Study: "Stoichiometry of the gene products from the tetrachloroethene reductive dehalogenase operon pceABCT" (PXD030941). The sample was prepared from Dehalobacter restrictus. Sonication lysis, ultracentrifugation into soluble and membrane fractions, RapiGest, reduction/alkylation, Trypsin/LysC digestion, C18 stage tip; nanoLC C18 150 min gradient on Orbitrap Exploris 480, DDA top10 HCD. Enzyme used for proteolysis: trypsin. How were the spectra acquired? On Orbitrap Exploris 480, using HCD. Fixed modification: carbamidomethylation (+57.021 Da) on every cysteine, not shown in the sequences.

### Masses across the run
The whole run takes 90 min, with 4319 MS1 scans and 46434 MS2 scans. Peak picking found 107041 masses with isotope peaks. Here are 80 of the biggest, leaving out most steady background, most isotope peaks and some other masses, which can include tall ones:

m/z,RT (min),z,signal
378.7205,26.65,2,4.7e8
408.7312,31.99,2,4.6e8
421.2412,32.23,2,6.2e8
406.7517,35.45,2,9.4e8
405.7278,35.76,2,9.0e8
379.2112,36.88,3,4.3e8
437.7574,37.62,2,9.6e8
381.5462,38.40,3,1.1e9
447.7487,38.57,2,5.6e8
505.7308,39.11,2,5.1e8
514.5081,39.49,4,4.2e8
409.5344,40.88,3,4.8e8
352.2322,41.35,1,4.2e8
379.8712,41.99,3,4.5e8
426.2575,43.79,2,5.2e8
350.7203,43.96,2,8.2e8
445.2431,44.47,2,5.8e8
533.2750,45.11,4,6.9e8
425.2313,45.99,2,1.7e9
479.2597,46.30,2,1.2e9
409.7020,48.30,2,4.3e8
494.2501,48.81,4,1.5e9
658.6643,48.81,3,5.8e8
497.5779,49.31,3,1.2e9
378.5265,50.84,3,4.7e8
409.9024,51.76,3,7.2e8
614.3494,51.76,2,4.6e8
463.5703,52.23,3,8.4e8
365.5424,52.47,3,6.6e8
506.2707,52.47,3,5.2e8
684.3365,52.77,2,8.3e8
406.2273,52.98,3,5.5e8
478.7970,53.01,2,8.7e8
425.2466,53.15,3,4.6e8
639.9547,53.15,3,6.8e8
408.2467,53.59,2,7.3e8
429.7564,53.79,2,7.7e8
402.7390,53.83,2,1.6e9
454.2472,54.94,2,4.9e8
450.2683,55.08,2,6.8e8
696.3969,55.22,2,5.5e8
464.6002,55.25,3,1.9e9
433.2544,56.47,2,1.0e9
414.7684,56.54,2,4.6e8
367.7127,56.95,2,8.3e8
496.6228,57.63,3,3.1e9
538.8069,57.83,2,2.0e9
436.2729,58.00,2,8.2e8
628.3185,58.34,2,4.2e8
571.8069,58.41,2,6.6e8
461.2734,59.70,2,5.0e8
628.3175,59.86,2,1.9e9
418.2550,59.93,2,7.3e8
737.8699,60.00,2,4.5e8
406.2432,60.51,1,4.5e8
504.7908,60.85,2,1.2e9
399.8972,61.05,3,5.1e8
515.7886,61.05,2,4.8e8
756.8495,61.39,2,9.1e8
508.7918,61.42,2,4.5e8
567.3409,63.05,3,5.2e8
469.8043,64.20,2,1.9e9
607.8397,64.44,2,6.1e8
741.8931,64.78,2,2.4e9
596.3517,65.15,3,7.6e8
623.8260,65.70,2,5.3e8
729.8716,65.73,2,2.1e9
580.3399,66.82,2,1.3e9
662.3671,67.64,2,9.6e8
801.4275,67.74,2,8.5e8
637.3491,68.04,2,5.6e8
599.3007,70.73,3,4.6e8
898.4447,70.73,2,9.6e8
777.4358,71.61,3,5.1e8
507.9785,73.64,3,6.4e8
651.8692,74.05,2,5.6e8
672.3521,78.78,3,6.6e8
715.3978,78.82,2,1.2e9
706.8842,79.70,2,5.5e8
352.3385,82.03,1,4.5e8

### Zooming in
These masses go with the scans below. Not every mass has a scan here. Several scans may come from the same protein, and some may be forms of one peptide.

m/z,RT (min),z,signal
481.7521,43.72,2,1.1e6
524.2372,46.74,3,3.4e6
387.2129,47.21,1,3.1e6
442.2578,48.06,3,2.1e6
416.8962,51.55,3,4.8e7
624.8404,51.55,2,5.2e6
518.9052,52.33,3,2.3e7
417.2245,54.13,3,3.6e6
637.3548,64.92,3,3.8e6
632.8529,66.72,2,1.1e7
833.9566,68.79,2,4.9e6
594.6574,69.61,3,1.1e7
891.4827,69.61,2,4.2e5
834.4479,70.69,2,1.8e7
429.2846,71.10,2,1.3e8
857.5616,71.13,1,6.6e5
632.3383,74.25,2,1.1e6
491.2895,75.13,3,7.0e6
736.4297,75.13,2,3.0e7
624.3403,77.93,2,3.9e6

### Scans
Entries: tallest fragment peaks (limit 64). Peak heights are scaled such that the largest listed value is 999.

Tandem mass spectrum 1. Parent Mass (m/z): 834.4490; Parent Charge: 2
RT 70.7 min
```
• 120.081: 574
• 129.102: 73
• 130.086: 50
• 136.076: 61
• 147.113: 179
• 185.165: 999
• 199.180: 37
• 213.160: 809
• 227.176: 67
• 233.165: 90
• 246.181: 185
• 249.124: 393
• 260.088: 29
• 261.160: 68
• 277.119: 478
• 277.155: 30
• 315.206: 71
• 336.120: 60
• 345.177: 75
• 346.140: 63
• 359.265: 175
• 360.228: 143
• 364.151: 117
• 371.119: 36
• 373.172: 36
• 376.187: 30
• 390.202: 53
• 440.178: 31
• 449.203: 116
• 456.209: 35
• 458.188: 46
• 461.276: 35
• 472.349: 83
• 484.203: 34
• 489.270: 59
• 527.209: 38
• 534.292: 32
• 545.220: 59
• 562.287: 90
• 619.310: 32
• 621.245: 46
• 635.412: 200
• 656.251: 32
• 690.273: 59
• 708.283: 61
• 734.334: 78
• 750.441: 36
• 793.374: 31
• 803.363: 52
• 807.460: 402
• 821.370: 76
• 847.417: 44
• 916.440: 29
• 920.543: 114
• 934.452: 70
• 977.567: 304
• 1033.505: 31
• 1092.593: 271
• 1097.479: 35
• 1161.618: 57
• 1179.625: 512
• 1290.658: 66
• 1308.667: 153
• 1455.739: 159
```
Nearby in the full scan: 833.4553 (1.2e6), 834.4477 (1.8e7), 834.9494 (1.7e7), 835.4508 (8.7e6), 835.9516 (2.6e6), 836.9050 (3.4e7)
Marked peaks:
  147.113 y(1)
  246.181 y(2)
  359.265 y(3)
  472.349 y(4)
  635.412 y(5)
  750.441 y(6)
  807.460 y(7)
  920.543 y(8)
  977.567 y(9)
  1092.593 y(10)
  1179.625 y(11)
  1308.667 y(12)
  1455.739 y(13)
  213.160 b(2)
  360.228 b(3)
  489.270 b(4)
  129.102 y(1)-18
  130.086 y(1)-17
  1161.618 y(11)-18
  1290.658 y(12)-18
  185.165 a(2)
  461.276 a(4)
  199.180 internal-II-28
  227.176 internal-II
  233.165 internal-IF-28
  249.124 internal-FE-28
  260.088 internal-SN(deam)G
  261.160 internal-IF
  277.119 internal-FE
  277.155 internal-YI
  336.120 internal-GDY
  346.140 internal-FES-18
  364.151 internal-FES
  373.172 internal-SN(deam)GI
  390.202 internal-IFE
  449.203 internal-IGDY
  120.081 Imm-F
  136.076 Imm-Y
Best match: VIFESN(deam)GIGDYIIVK
Assignment confidence: firm
Source protein: Glutamate--tRNA ligase (gltX, A0A857DG48)

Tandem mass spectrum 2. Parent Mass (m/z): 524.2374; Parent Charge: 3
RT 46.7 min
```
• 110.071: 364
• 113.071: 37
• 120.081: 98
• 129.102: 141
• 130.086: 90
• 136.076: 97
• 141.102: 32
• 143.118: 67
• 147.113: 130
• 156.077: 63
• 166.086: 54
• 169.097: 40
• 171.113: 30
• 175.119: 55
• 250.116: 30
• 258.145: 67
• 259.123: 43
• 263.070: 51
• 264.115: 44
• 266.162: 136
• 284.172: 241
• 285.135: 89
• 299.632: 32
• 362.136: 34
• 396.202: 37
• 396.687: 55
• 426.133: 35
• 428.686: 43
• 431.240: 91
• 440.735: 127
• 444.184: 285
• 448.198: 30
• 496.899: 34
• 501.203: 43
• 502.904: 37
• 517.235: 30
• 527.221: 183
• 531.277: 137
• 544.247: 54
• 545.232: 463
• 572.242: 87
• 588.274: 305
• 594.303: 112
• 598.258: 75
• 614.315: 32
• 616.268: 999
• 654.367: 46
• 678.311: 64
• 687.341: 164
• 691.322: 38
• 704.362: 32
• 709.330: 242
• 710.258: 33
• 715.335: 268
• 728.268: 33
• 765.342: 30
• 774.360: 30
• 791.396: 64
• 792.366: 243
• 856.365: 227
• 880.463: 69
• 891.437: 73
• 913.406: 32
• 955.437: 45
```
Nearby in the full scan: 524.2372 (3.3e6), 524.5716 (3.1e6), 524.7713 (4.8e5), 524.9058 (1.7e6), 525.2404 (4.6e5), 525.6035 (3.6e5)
Marked peaks:
  147.113 y(1)
  284.172 y(2)
  431.240 y(3)
  594.303 y(4)
  709.330 y(5)
  856.365 y(6)
  428.686 y(6)^2
  955.437 y(7)
  444.184 b(4)
  545.232 b(5)
  616.268 b(6)
  715.335 b(7)
  129.102 y(1)-18
  130.086 y(1)-17
  266.162 y(2)-18
  691.322 y(5)-18
  792.366 y(6)-64
  396.687 y(6)-64^2
  891.437 y(7)-64
  156.077 b(3)-18^2
  527.221 b(5)-18
  264.115 b(5)-18^2
  598.258 b(6)-18
  299.632 b(6)-18^2
  913.406 b(9)-64
  517.235 a(5)
  588.274 a(6)
  687.341 a(7)
  502.904 precursor-64^3
  143.118 internal-AV-28
  171.113 internal-AV
  263.070 internal-M(ox)D
  285.135 internal-FH
  362.136 internal-VM(ox)D
  426.133 internal-M(ox)DY
  448.198 internal-YFH
  110.071 Imm-H
  120.081 Imm-F
  136.076 Imm-Y
Best match: RDGDTAVM(ox)DYFHK
Assignment confidence: firm
Source protein: Glutamate--tRNA ligase (gltX, A0A857DG48)

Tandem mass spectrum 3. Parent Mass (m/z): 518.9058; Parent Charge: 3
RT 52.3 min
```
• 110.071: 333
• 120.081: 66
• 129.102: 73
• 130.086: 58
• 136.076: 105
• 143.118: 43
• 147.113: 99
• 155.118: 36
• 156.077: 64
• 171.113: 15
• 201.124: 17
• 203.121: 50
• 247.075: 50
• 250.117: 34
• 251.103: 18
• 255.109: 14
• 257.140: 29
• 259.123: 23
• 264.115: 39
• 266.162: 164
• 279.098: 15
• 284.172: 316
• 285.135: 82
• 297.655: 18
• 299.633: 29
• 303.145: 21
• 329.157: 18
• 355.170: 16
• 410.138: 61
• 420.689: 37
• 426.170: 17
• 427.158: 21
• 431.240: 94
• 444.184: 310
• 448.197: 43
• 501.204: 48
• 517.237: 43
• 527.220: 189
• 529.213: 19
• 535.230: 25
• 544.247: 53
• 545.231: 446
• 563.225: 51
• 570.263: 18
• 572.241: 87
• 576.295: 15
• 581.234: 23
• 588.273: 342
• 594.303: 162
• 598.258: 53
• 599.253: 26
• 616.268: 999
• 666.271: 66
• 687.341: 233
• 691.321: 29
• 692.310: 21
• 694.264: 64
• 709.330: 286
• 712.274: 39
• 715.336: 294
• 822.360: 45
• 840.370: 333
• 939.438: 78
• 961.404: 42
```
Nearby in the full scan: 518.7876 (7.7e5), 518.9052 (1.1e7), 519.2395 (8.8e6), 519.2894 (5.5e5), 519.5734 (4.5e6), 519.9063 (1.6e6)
Compared with scan 2, this peptide measures about 15.99 Da lighter. Shared peaks include scan 2's b(5), b(6), b(7), y(1), y(2), y(3), y(4) and y(5). Moved by the same mass, divided by the ion's charge: that scan's y(6) to 840.370, y(6)^2 to 420.689, y(7) to 939.438.
Marked peaks:
  147.113 y(1)
  284.172 y(2)
  431.240 y(3)
  594.303 y(4)
  297.655 y(4)^2
  709.330 y(5)
  355.170 y(5)^2
  840.370 y(6)
  420.689 y(6)^2
  939.438 y(7)
  329.157 b(3)
  444.184 b(4)
  545.231 b(5)
  616.268 b(6)
  715.336 b(7)
  961.404 b(9)
  129.102 y(1)-18
  130.086 y(1)-17
  266.162 y(2)-18
  576.295 y(4)-18
  691.321 y(5)-18
  692.310 y(5)-17
  822.360 y(6)-18
  255.109 b(2)-17
  156.077 b(3)-18^2
  426.170 b(4)-18
  427.158 b(4)-17
  527.220 b(5)-18
  264.115 b(5)-18^2
  598.258 b(6)-18
  299.633 b(6)-18^2
  517.237 a(5)
  588.273 a(6)
  687.341 a(7)
  143.118 internal-AV-28
  171.113 internal-AV
  247.075 internal-MD
  251.103 internal-DY-28
  257.140 internal-FH-28
  279.098 internal-DY
  285.135 internal-FH
  410.138 internal-MDY
  448.197 internal-YFH
  563.225 internal-DYFH
  110.071 Imm-H
  120.081 Imm-F
  136.076 Imm-Y
Best match: RDGDTAVMDYFHK
Assignment confidence: firm
Source protein: Glutamate--tRNA ligase (gltX, A0A857DG48)

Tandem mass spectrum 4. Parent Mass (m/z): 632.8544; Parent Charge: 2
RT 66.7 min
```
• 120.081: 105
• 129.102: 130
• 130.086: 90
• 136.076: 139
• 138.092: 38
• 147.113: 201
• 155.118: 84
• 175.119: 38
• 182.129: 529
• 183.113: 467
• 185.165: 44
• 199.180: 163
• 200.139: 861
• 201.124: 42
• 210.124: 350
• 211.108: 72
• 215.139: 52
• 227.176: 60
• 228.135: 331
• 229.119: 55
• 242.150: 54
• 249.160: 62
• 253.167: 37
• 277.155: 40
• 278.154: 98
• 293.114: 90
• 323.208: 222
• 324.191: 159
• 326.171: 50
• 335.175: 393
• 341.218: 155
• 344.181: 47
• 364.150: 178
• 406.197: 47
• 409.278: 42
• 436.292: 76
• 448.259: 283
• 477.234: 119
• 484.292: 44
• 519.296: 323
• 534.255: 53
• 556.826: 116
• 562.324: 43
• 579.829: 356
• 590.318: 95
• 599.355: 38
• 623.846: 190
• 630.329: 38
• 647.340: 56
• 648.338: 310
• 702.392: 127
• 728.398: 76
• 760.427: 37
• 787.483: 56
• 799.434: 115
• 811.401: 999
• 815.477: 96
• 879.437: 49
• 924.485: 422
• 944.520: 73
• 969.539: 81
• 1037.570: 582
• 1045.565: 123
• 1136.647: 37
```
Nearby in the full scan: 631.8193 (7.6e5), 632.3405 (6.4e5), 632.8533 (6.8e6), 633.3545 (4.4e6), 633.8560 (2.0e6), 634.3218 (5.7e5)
Marked peaks:
  147.113 y(1)
  278.154 y(2)
  335.175 y(3)
  448.259 y(4)
  519.296 y(5)
  648.338 y(6)
  811.401 y(7)
  924.485 y(8)
  1037.570 y(9)
  1136.647 y(10)
  228.135 b(2)
  341.218 b(3)
  129.102 y(1)-18
  130.086 y(1)-17
  630.329 y(6)-18
  210.124 b(2)-18
  211.108 b(2)-17
  323.208 b(3)-18
  324.191 b(3)-17
  436.292 b(4)-18
  599.355 b(5)-18
  728.398 b(6)-18
  799.434 b(7)-18
  969.539 b(9)-18
  200.139 a(2)
  623.846 precursor-18^2
  199.180 internal-LI-28
  227.176 internal-LI
  242.150 internal-ALG
  249.160 internal-IY-28
  277.155 internal-IY
  293.114 internal-YE
  364.150 internal-YEA
  406.197 internal-IYE
  477.234 internal-IYEA
  136.076 Imm-Y
Best match: QVLIYEALGMK
Assignment confidence: firm
Source protein: Glutamate--tRNA ligase (gltX, A0A857DG48)

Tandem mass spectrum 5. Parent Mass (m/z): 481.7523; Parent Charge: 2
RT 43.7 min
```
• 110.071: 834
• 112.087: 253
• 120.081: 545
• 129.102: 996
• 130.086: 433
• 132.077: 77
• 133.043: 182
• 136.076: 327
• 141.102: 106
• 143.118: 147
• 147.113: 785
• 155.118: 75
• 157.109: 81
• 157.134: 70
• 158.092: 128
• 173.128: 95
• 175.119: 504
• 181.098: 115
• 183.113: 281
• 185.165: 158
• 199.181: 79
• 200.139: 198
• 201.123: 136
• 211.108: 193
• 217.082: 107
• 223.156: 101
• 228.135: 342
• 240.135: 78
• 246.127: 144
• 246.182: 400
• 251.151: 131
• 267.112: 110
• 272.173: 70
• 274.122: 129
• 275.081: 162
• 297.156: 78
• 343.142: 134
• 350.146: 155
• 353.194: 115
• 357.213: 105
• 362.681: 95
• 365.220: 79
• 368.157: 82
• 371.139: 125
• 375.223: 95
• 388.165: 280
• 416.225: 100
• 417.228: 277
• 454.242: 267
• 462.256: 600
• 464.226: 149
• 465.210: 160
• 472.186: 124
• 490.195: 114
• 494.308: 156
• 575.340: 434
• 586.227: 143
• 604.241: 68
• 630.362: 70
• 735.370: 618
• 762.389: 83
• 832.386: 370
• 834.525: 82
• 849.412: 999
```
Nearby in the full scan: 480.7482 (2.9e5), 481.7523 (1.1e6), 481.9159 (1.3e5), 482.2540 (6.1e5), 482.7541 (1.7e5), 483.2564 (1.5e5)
Marked peaks:
  147.113 y(1)
  246.182 y(2)
  375.223 y(3)
  462.256 y(4)
  575.340 y(5)
  735.370 y(6)
  849.412 y(7)
  228.135 b(2)
  388.165 b(3)
  129.102 y(1)-18
  130.086 y(1)-17
  357.213 y(3)-18
  832.386 y(7)-17
  211.108 b(2)-17
  371.139 b(3)-17
  200.139 a(2)
  173.128 internal-LS-28
  183.113 internal-LS-18
  201.123 internal-LS
  217.082 internal-SE
  246.127 internal-CL-28
  274.122 internal-CL
  275.081 internal-NC
  490.195 internal-CLSE
  133.043 Imm-C(cam)
Best match: INCLSEVK
Assignment confidence: firm
Source protein: Glutamate--tRNA ligase (gltX, A0A857DG48)

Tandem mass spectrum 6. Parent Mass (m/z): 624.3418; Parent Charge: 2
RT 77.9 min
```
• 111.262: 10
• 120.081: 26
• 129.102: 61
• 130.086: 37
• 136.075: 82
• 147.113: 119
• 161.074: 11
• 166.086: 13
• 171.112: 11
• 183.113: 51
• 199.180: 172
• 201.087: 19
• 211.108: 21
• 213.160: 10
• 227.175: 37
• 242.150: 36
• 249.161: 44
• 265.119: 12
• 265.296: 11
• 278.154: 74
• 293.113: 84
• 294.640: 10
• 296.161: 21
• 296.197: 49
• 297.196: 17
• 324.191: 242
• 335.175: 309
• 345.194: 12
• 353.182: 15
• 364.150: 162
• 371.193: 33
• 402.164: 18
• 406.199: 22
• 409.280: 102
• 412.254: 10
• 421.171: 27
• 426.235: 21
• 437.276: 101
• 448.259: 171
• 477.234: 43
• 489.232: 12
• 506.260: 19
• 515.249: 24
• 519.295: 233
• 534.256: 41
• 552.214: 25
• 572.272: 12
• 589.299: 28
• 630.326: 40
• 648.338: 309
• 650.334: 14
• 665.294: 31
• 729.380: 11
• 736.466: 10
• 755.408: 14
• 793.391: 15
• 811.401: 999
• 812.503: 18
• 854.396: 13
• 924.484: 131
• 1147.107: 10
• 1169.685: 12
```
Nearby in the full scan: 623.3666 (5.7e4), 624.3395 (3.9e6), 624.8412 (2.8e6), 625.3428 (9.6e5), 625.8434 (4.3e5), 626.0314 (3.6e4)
Compared with scan 4, this peptide measures about 17.03 Da lighter. The peaks in common include that scan's y(1), y(2), y(3), y(4), y(5), y(6), y(7) and y(8). Moved by the same mass: that scan's b(2) to 211.108, b(3) to 324.191.
Marked peaks:
  147.113 y(1)
  278.154 y(2)
  335.175 y(3)
  448.259 y(4)
  519.295 y(5)
  648.338 y(6)
  811.401 y(7)
  924.484 y(8)
  211.108 b(2)
  324.191 b(3)
  437.276 b(4)
  729.380 b(6)
  129.102 y(1)-18
  130.086 y(1)-17
  630.326 y(6)-18
  793.391 y(7)-18
  183.113 a(2)
  296.197 a(3)
  409.280 a(4)
  171.112 internal-LG
  199.180 internal-LI-28
  201.087 internal-EA
  213.160 internal-VL
  227.175 internal-LI
  242.150 internal-ALG
  265.119 internal-YE-28
  293.113 internal-YE
  364.150 internal-YEA
  371.193 internal-EALG
  406.199 internal-IYE
  477.234 internal-IYEA
  136.075 Imm-Y
Best match: (pyro)-QVLIYEALGMK
Assignment confidence: firm
Source protein: Glutamate--tRNA ligase (gltX, A0A857DG48)

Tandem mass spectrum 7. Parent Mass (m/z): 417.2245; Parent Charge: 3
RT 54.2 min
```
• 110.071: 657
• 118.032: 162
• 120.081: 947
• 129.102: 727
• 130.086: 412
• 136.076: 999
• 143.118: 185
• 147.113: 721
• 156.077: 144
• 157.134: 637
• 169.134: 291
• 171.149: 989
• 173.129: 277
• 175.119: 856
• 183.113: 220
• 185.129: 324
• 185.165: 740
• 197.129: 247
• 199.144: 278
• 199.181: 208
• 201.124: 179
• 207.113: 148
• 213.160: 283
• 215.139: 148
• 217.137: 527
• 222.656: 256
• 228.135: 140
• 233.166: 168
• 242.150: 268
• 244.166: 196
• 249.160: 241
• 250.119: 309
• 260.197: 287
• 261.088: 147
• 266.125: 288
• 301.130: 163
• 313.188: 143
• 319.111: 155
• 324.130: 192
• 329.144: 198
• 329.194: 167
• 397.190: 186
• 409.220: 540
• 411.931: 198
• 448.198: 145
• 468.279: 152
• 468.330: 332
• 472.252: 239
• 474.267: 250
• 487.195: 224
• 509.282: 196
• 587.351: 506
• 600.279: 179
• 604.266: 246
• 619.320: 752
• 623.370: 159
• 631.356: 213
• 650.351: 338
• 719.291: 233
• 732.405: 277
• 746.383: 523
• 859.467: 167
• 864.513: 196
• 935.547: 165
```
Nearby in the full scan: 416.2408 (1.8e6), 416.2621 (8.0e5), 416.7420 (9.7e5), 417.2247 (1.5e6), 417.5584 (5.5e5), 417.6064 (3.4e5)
Marked peaks:
  147.113 y(1)
  260.197 y(2)
  631.356 y(5)
  746.383 y(6)
  859.467 y(7)
  228.135 b(2)
  129.102 y(1)-18
  130.086 y(1)-17
  324.130 internal-N(deam)AH
  487.195 internal-N(deam)AHY
  110.071 Imm-H
  136.076 Imm-Y
Best match: LNYIN(deam)AHYLK
Assignment confidence: good
Source protein: Glutamate--tRNA ligase (gltX, A0A857DG48)

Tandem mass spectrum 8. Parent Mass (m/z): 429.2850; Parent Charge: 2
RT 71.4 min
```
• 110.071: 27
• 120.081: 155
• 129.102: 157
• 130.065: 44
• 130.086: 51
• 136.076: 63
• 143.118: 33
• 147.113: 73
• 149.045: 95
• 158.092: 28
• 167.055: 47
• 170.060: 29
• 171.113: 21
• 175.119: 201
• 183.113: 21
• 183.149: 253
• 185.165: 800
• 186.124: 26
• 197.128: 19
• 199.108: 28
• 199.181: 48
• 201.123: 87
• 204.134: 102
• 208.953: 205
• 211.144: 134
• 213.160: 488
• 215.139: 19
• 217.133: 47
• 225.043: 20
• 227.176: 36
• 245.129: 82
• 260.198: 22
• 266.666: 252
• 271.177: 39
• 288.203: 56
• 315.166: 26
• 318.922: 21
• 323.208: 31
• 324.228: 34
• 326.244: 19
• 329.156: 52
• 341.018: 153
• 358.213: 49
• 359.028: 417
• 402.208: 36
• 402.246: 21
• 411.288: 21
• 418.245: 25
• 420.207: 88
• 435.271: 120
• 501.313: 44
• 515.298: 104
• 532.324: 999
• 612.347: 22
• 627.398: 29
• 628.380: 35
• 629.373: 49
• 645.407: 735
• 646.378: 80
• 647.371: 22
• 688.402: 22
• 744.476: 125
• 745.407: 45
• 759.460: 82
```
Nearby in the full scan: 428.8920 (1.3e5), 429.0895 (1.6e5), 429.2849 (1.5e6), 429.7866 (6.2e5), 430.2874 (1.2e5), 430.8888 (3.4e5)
Marked peaks:
  175.119 y(1)
  288.203 y(2)
  435.271 y(3)
  532.324 y(4)
  266.666 y(4)^2
  645.407 y(5)
  323.208 y(5)^2
  744.476 y(6)
  213.160 b(2)
  326.244 b(3)
  158.092 y(1)-17
  271.177 y(2)-17
  418.245 y(3)-17
  515.298 y(4)-17
  628.380 y(5)-17
  185.165 a(2)
  183.149 internal-LP-28
  211.144 internal-LP
  217.133 internal-PF-28
  245.129 internal-PF
  358.213 internal-LPF
  120.081 Imm-F
Best match: LVLPFLR
Assignment confidence: good
Source protein: Glutamate--tRNA ligase (gltX, A0A857DG48)

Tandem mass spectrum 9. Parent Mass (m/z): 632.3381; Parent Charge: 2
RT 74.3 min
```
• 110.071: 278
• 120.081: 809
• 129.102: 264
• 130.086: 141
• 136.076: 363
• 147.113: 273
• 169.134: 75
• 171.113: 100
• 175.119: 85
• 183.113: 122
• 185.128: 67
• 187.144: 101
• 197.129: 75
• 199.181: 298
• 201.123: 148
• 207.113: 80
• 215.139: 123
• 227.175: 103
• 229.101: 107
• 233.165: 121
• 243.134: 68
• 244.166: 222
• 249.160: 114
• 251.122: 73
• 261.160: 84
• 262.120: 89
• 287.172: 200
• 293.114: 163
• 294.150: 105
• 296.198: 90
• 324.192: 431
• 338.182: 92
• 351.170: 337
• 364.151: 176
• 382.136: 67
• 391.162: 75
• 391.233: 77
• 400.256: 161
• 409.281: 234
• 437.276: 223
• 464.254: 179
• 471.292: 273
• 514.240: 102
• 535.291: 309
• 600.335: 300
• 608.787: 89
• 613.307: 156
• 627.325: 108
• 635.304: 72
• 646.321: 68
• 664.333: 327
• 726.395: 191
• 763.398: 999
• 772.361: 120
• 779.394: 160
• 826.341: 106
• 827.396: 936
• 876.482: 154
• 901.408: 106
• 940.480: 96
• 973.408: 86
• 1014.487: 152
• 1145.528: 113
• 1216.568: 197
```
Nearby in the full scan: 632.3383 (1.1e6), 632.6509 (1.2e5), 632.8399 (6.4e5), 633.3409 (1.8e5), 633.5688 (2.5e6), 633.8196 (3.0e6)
Compared with scan 6, this peptide measures about 15.99 Da heavier. Recurring here: that scan's b(3), b(4) and y(1). Shifted by that mass: scan 6's y(2) to 294.150, y(3) to 351.170, y(4) to 464.254, y(5) to 535.291, y(6) to 664.333.
Marked peaks:
  147.113 y(1)
  294.150 y(2)
  351.170 y(3)
  464.254 y(4)
  535.291 y(5)
  664.333 y(6)
  827.396 y(7)
  940.480 y(8)
  324.192 b(3)
  437.276 b(4)
  600.335 b(5)
  129.102 y(1)-18
  130.086 y(1)-17
  287.172 y(3)-64
  400.256 y(4)-64
  471.292 y(5)-64
  646.321 y(6)-18
  763.398 y(7)-64
  876.482 y(8)-64
  183.113 a(2)
  296.198 a(3)
  409.281 a(4)
  364.151 internal-YEA
  136.076 Imm-Y
Best match: (pyro)-QVLIYEALGM(ox)K
Assignment confidence: firm
Source protein: Glutamate--tRNA ligase (gltX, A0A857DG48)

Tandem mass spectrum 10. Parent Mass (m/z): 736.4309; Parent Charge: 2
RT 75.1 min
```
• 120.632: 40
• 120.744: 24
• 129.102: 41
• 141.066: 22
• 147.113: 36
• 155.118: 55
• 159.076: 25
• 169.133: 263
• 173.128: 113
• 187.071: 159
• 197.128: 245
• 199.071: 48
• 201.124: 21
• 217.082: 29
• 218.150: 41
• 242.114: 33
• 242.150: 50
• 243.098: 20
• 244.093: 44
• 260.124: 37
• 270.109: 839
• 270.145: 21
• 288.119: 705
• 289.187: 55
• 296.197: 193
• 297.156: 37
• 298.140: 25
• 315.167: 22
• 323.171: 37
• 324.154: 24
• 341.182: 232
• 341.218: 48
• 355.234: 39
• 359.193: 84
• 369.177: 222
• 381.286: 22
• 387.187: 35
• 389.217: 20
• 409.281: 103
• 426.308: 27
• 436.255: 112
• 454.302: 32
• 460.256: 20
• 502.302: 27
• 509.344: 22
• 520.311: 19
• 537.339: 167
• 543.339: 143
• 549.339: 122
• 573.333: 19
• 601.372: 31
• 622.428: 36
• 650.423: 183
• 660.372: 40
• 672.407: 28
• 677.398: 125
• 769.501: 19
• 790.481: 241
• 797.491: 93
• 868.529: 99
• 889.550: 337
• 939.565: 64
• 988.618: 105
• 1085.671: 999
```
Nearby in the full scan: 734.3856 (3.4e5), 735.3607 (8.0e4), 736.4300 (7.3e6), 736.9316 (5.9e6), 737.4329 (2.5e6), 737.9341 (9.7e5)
Marked peaks:
  147.113 y(1)
  218.150 y(2)
  289.187 y(3)
  436.255 y(4)
  549.339 y(5)
  677.398 y(6)
  790.481 y(7)
  889.550 y(8)
  988.618 y(9)
  1085.671 y(10)
  543.339 y(10)^2
  187.071 b(2)
  288.119 b(3)
  387.187 b(4)
  129.102 y(1)-18
  201.124 y(2)-17
  660.372 y(6)-17
  270.109 b(3)-18
  369.177 b(4)-18
  159.076 a(2)
  260.124 a(3)
  359.193 a(4)
  169.133 internal-VP-28
  197.128 internal-VP
  199.071 internal-DT-18
  217.082 internal-DT
  242.150 internal-LQ
  296.197 internal-VPV
  341.218 internal-VLQ
  355.234 internal-LQL
  389.217 internal-QLF
  409.281 internal-PVVL
  454.302 internal-VLQL
  460.256 internal-QLFA
  502.302 internal-LQLF
  537.339 internal-PVVLQ
  650.423 internal-PVVLQL
Best match: ADTVPVVLQLFAAK
Assignment confidence: firm
Source protein: Glutamate--tRNA ligase (gltX, A0A857DG48)

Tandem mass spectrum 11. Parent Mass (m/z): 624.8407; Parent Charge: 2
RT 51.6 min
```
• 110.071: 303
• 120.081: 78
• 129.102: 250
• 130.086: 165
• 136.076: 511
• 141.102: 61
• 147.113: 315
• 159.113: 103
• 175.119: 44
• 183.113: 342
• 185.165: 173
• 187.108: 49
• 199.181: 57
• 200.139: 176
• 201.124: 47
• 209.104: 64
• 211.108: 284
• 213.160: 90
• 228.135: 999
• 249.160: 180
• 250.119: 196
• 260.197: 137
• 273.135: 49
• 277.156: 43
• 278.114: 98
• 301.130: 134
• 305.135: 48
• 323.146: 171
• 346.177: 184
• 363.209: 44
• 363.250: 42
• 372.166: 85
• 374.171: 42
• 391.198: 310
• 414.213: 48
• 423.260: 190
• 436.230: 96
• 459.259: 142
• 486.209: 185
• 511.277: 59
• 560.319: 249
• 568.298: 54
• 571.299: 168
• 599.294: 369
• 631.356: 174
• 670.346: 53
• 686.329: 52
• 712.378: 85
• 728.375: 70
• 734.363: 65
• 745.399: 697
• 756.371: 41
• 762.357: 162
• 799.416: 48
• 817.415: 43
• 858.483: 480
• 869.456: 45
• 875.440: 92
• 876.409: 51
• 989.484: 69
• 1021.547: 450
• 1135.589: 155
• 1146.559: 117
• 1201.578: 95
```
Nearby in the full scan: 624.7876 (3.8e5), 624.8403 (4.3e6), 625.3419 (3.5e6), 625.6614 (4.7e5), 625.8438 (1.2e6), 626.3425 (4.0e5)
Compared with scan 7, the neutral mass is about 0.98 Da lighter. Shared peaks include scan 7's b(2), y(1), y(2) and y(5). Moved by the same mass: that scan's y(6) to 745.399, y(7) to 858.483.
Marked peaks:
  147.113 y(1)
  260.197 y(2)
  423.260 y(3)
  560.319 y(4)
  631.356 y(5)
  745.399 y(6)
  858.483 y(7)
  1021.547 y(8)
  511.277 y(8)^2
  1135.589 y(9)
  568.298 y(9)^2
  228.135 b(2)
  391.198 b(3)
  989.484 b(8)
  129.102 y(1)-18
  130.086 y(1)-17
  728.375 y(6)-17
  211.108 b(2)-17
  374.171 b(3)-17
  200.139 a(2)
  209.104 internal-AH
  249.160 internal-YI-28
  250.119 internal-NY-28
  273.135 internal-HY-28
  277.156 internal-YI
  278.114 internal-NY
  301.130 internal-HY
  323.146 internal-NAH
  372.166 internal-AHY
  414.213 internal-HYL
  436.230 internal-INAH
  486.209 internal-NAHY
  110.071 Imm-H
  136.076 Imm-Y
Best match: LNYINAHYLK
Assignment confidence: firm
Source protein: Glutamate--tRNA ligase (gltX, A0A857DG48)

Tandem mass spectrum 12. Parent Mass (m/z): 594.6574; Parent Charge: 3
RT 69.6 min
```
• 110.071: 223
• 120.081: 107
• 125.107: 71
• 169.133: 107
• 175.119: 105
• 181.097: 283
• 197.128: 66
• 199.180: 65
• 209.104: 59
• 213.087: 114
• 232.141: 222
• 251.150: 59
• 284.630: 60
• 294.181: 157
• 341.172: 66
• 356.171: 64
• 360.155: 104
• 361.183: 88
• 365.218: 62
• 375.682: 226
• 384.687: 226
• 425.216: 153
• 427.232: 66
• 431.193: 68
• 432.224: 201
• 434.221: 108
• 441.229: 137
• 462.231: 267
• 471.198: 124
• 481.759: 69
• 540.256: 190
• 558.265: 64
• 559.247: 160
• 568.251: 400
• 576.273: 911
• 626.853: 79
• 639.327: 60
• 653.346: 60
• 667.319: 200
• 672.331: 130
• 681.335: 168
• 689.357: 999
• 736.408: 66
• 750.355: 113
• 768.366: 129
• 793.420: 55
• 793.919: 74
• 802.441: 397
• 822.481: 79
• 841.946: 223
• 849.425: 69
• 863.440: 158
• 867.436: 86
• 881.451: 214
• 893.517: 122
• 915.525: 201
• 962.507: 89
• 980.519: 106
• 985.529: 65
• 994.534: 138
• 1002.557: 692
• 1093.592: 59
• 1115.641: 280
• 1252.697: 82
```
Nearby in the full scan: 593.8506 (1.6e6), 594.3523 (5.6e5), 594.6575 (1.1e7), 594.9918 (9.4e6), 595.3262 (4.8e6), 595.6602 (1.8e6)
Marked peaks:
  175.119 y(1)
  232.141 y(2)
  361.183 y(3)
  181.097 y(3)^2
  462.231 y(4)
  576.273 y(5)
  689.357 y(6)
  802.441 y(7)
  915.525 y(8)
  1002.557 y(9)
  1115.641 y(10)
  1252.697 y(11)
  626.853 y(11)^2
  793.420 y(14)^2
  841.946 y(15)^2
  197.128 b(2)
  667.319 b(6)
  867.436 b(8)
  434.221 b(8)^2
  980.519 b(9)
  558.265 y(5)-18
  559.247 y(5)-17
  672.331 y(6)-17
  985.529 y(9)-17
  849.425 b(8)-18
  425.216 b(8)-18^2
  962.507 b(9)-18
  481.759 b(9)-18^2
  169.133 a(2)
  639.327 a(6)
  209.104 internal-AH
  213.087 internal-PD
  251.150 internal-HI
  356.171 internal-FAH
  360.155 internal-PDF
  431.193 internal-PDFA
  471.198 internal-DFAH
  568.251 internal-PDFAH
  681.335 internal-PDFAHI
  110.071 Imm-H
  120.081 Imm-F
  793.919 y(14)^2 iso1
Best match: VPDFAHISLILNTEGR
Assignment confidence: firm
Source protein: Glutamate--tRNA ligase (gltX, A0A857DG48)

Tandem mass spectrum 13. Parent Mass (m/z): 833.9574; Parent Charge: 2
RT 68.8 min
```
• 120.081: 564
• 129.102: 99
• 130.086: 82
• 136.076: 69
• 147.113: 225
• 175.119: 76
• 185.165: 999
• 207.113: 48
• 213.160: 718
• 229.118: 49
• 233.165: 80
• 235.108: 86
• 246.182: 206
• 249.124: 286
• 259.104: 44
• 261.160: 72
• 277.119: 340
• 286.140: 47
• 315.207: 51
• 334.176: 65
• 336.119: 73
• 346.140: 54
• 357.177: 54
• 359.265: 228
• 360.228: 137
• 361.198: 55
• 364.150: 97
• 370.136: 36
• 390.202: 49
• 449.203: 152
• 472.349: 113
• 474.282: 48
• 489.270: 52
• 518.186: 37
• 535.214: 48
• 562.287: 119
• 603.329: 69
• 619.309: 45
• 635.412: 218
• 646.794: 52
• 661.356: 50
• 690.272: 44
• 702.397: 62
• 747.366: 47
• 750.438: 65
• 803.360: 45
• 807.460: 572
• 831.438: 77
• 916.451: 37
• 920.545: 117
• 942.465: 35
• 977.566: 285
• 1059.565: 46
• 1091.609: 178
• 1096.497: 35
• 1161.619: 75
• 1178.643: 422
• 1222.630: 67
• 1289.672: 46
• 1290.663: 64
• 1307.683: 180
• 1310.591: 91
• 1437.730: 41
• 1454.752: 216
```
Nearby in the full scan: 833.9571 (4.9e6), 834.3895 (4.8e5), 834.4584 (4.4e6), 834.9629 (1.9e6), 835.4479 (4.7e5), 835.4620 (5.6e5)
Against scan 1, the neutral mass is about 0.98 Da lighter. Shared peaks include scan 1's y(2), y(3), y(4), y(5), y(6), y(7), y(8) and y(9). Moved by the same mass: that scan's y(10) to 1091.609, y(11) to 1178.643, y(12) to 1307.683, y(13) to 1454.752.
Marked peaks:
  147.113 y(1)
  246.182 y(2)
  359.265 y(3)
  472.349 y(4)
  635.412 y(5)
  750.438 y(6)
  807.460 y(7)
  920.545 y(8)
  977.566 y(9)
  1091.609 y(10)
  1178.643 y(11)
  1307.683 y(12)
  1454.752 y(13)
  213.160 b(2)
  360.228 b(3)
  489.270 b(4)
  747.366 b(7)
  129.102 y(1)-18
  130.086 y(1)-17
  1161.619 y(11)-17
  1289.672 y(12)-18
  1290.663 y(12)-17
  1437.730 y(13)-17
  185.165 a(2)
  233.165 internal-IF-28
  249.124 internal-FE-28
  259.104 internal-SNG
  261.160 internal-IF
  277.119 internal-FE
  286.140 internal-IGD
  336.119 internal-GDY
  346.140 internal-FES-18
  364.150 internal-FES
  390.202 internal-IFE
  449.203 internal-IGDY
  120.081 Imm-F
  136.076 Imm-Y
Best match: VIFESNGIGDYIIVK
Assignment confidence: firm
Source protein: Glutamate--tRNA ligase (gltX, A0A857DG48)

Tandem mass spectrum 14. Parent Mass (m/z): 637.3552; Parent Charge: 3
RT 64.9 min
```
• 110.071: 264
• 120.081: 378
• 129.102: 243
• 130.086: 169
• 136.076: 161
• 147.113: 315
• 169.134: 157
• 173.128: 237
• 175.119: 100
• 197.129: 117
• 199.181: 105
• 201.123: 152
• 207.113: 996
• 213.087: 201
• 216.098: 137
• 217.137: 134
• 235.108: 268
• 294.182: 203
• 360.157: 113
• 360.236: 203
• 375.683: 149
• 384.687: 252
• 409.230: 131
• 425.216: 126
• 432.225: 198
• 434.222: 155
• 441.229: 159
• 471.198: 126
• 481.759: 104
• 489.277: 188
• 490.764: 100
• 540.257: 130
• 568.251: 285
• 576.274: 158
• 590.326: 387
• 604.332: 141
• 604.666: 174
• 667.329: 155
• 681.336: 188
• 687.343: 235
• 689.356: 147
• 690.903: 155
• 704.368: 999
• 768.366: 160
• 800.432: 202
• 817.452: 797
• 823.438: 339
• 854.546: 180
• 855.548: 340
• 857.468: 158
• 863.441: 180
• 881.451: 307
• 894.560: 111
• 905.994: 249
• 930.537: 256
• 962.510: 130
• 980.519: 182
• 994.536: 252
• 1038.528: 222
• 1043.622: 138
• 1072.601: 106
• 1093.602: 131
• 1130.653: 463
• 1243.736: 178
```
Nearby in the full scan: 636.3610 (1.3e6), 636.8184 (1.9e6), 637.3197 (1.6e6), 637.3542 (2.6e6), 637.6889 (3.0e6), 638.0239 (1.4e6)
Against scan 12, this peptide measures about 128.09 Da heavier. Recurring here: scan 12's b(2), b(8)^2 and b(9). Shifted by that mass: that scan's y(2) to 360.236 (y(3) here), y(3) to 489.277 (y(4) here), y(4) to 590.326 (y(5) here), y(5) to 704.368 (y(6) here), y(6) to 817.452 (y(7) here).
Marked peaks:
  147.113 y(1)
  360.236 y(3)
  489.277 y(4)
  590.326 y(5)
  704.368 y(6)
  817.452 y(7)
  409.230 y(7)^2
  930.537 y(8)
  1043.622 y(9)
  1130.653 y(10)
  1243.736 y(11)
  690.903 y(12)^2
  857.468 y(15)^2
  905.994 y(16)^2
  604.332 y(16)^3
  197.129 b(2)
  434.222 b(8)^2
  980.519 b(9)
  490.764 b(9)^2
  1093.602 b(10)
  129.102 y(1)-18
  130.086 y(1)-17
  687.343 y(6)-17
  800.432 y(7)-17
  425.216 b(8)-18^2
  962.510 b(9)-18
  481.759 b(9)-18^2
  169.134 a(2)
  173.128 internal-IS-28
  201.123 internal-IS
  213.087 internal-PD
  216.098 internal-NT
  360.157 internal-PDF
  471.198 internal-DFAH
  568.251 internal-PDFAH
  681.336 internal-PDFAHI
  110.071 Imm-H
  120.081 Imm-F
  604.666 y(16)^3 iso1
Best match: VPDFAHISLILNTEGRK
Assignment confidence: firm
Source protein: Glutamate--tRNA ligase (gltX, A0A857DG48)

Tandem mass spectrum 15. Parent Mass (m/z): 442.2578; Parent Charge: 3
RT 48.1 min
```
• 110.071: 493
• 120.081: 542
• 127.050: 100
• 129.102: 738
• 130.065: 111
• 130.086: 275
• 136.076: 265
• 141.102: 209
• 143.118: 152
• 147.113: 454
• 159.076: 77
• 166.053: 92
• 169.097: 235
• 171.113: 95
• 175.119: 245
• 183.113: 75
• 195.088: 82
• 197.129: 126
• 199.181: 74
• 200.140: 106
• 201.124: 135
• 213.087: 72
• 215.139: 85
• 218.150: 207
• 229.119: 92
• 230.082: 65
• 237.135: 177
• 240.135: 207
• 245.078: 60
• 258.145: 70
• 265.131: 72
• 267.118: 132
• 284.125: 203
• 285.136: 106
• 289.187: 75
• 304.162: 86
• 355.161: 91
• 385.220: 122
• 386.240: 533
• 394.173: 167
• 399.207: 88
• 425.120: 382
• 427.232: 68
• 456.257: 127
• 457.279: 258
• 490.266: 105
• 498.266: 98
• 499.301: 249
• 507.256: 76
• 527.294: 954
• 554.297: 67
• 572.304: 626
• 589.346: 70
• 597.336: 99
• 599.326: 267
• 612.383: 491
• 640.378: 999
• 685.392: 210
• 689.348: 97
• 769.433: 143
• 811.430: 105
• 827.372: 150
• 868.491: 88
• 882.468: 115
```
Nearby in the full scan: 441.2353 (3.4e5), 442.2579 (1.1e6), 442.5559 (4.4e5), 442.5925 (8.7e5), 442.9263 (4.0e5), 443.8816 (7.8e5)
Marked peaks:
  147.113 y(1)
  218.150 y(2)
  289.187 y(3)
  386.240 y(4)
  457.279 y(5)
  572.304 y(6)
  685.392 y(7)
  385.220 b(3)
  456.257 b(4)
  527.294 b(5)
  640.378 b(6)
  868.491 b(8)
  129.102 y(1)-18
  130.086 y(1)-17
  200.140 y(2)-18
  201.124 y(2)-17
  554.297 y(6)-18
  120.081 b(2)-17^2
  499.301 a(5)
  612.383 a(6)
  141.102 internal-AP-28
  169.097 internal-AP
  229.119 internal-LD
  240.135 internal-APA
  284.125 internal-DAP
  355.161 internal-DAPA
Best match: VREAALLDAPAAK
Assignment confidence: firm
Source protein: Glutamate--tRNA ligase (gltX, A0A857DG48)

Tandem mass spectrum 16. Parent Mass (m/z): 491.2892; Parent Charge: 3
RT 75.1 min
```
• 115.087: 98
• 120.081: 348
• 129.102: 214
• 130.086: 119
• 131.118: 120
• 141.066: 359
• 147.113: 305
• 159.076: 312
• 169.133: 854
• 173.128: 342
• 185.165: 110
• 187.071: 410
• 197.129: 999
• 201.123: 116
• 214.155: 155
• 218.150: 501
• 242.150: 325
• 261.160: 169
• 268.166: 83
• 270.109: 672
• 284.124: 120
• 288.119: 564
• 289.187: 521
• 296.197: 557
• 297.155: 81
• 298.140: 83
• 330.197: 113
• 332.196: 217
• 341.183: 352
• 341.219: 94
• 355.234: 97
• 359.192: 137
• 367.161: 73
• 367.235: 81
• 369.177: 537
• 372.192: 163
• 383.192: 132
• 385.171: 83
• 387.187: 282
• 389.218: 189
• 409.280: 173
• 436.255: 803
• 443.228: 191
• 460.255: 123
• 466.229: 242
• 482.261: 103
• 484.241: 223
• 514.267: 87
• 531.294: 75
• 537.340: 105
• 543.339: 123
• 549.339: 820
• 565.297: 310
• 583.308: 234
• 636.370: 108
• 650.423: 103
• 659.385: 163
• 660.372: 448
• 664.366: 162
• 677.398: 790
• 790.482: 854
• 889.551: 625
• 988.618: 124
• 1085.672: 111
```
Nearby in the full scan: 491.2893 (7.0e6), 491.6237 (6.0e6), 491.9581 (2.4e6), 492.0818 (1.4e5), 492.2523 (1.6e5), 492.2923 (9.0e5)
The same neutral mass as scan 10, in a different charge state and at about the same time. The peaks in common include that scan's y(4), y(5), y(6), y(7), y(8), y(9), y(10) and y(10)^2.
Marked peaks:
  147.113 y(1)
  218.150 y(2)
  289.187 y(3)
  436.255 y(4)
  549.339 y(5)
  677.398 y(6)
  790.482 y(7)
  889.551 y(8)
  988.618 y(9)
  1085.672 y(10)
  543.339 y(10)^2
  187.071 b(2)
  288.119 b(3)
  387.187 b(4)
  484.241 b(5)
  583.308 b(6)
  129.102 y(1)-18
  130.086 y(1)-17
  201.123 y(2)-17
  660.372 y(6)-17
  270.109 b(3)-18
  369.177 b(4)-18
  466.229 b(5)-18
  565.297 b(6)-18
  664.366 b(7)-18
  159.076 a(2)
  359.192 a(4)
  169.133 internal-VP-28
  197.129 internal-VP
  214.155 internal-LQ-28
  242.150 internal-LQ
  261.160 internal-LF
  296.197 internal-VPV
  332.196 internal-LFA
  341.219 internal-VLQ
  355.234 internal-LQL
  389.218 internal-QLF
  409.280 internal-PVVL
  460.255 internal-QLFA
  537.340 internal-PVVLQ
  650.423 internal-PVVLQL
  120.081 Imm-F
Best match: ADTVPVVLQLFAAK
Assignment confidence: firm
Source protein: Glutamate--tRNA ligase (gltX, A0A857DG48)

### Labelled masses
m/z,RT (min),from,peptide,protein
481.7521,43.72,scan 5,INCLSEVK,gltX
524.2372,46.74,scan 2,RDGDTAVM(ox)DYFHK,gltX
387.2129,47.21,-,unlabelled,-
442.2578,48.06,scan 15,VREAALLDAPAAK,gltX
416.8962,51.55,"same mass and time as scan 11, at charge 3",LNYINAHYLK,gltX
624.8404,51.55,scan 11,LNYINAHYLK,gltX
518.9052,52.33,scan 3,RDGDTAVMDYFHK,gltX
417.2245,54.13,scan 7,LNYIN(deam)AHYLK,gltX
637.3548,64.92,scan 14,VPDFAHISLILNTEGRK,gltX
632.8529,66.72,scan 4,QVLIYEALGMK,gltX
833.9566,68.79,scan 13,VIFESNGIGDYIIVK,gltX
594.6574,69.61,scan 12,VPDFAHISLILNTEGR,gltX
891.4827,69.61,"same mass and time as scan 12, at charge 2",VPDFAHISLILNTEGR,gltX
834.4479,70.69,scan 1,VIFESN(deam)GIGDYIIVK,gltX
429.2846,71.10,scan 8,LVLPFLR,gltX
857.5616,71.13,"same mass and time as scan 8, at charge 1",LVLPFLR,gltX
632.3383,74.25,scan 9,(pyro)-QVLIYEALGM(ox)K,gltX
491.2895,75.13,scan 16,ADTVPVVLQLFAAK,gltX
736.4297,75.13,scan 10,ADTVPVVLQLFAAK,gltX
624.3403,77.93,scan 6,(pyro)-QVLIYEALGMK,gltX

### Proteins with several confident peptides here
- Scans 1, 2, 3, 4, 5, 6, 7, 8, 9, 10, 11, 12, 13, 14, 15 and 16: 10 peptides of Glutamate--tRNA ligase (gltX, A0A857DG48). These scans cover residues 173-187, 223-250, 254-266, 317-326, 336-342, 370-377 and 401-427 of its 485 residues.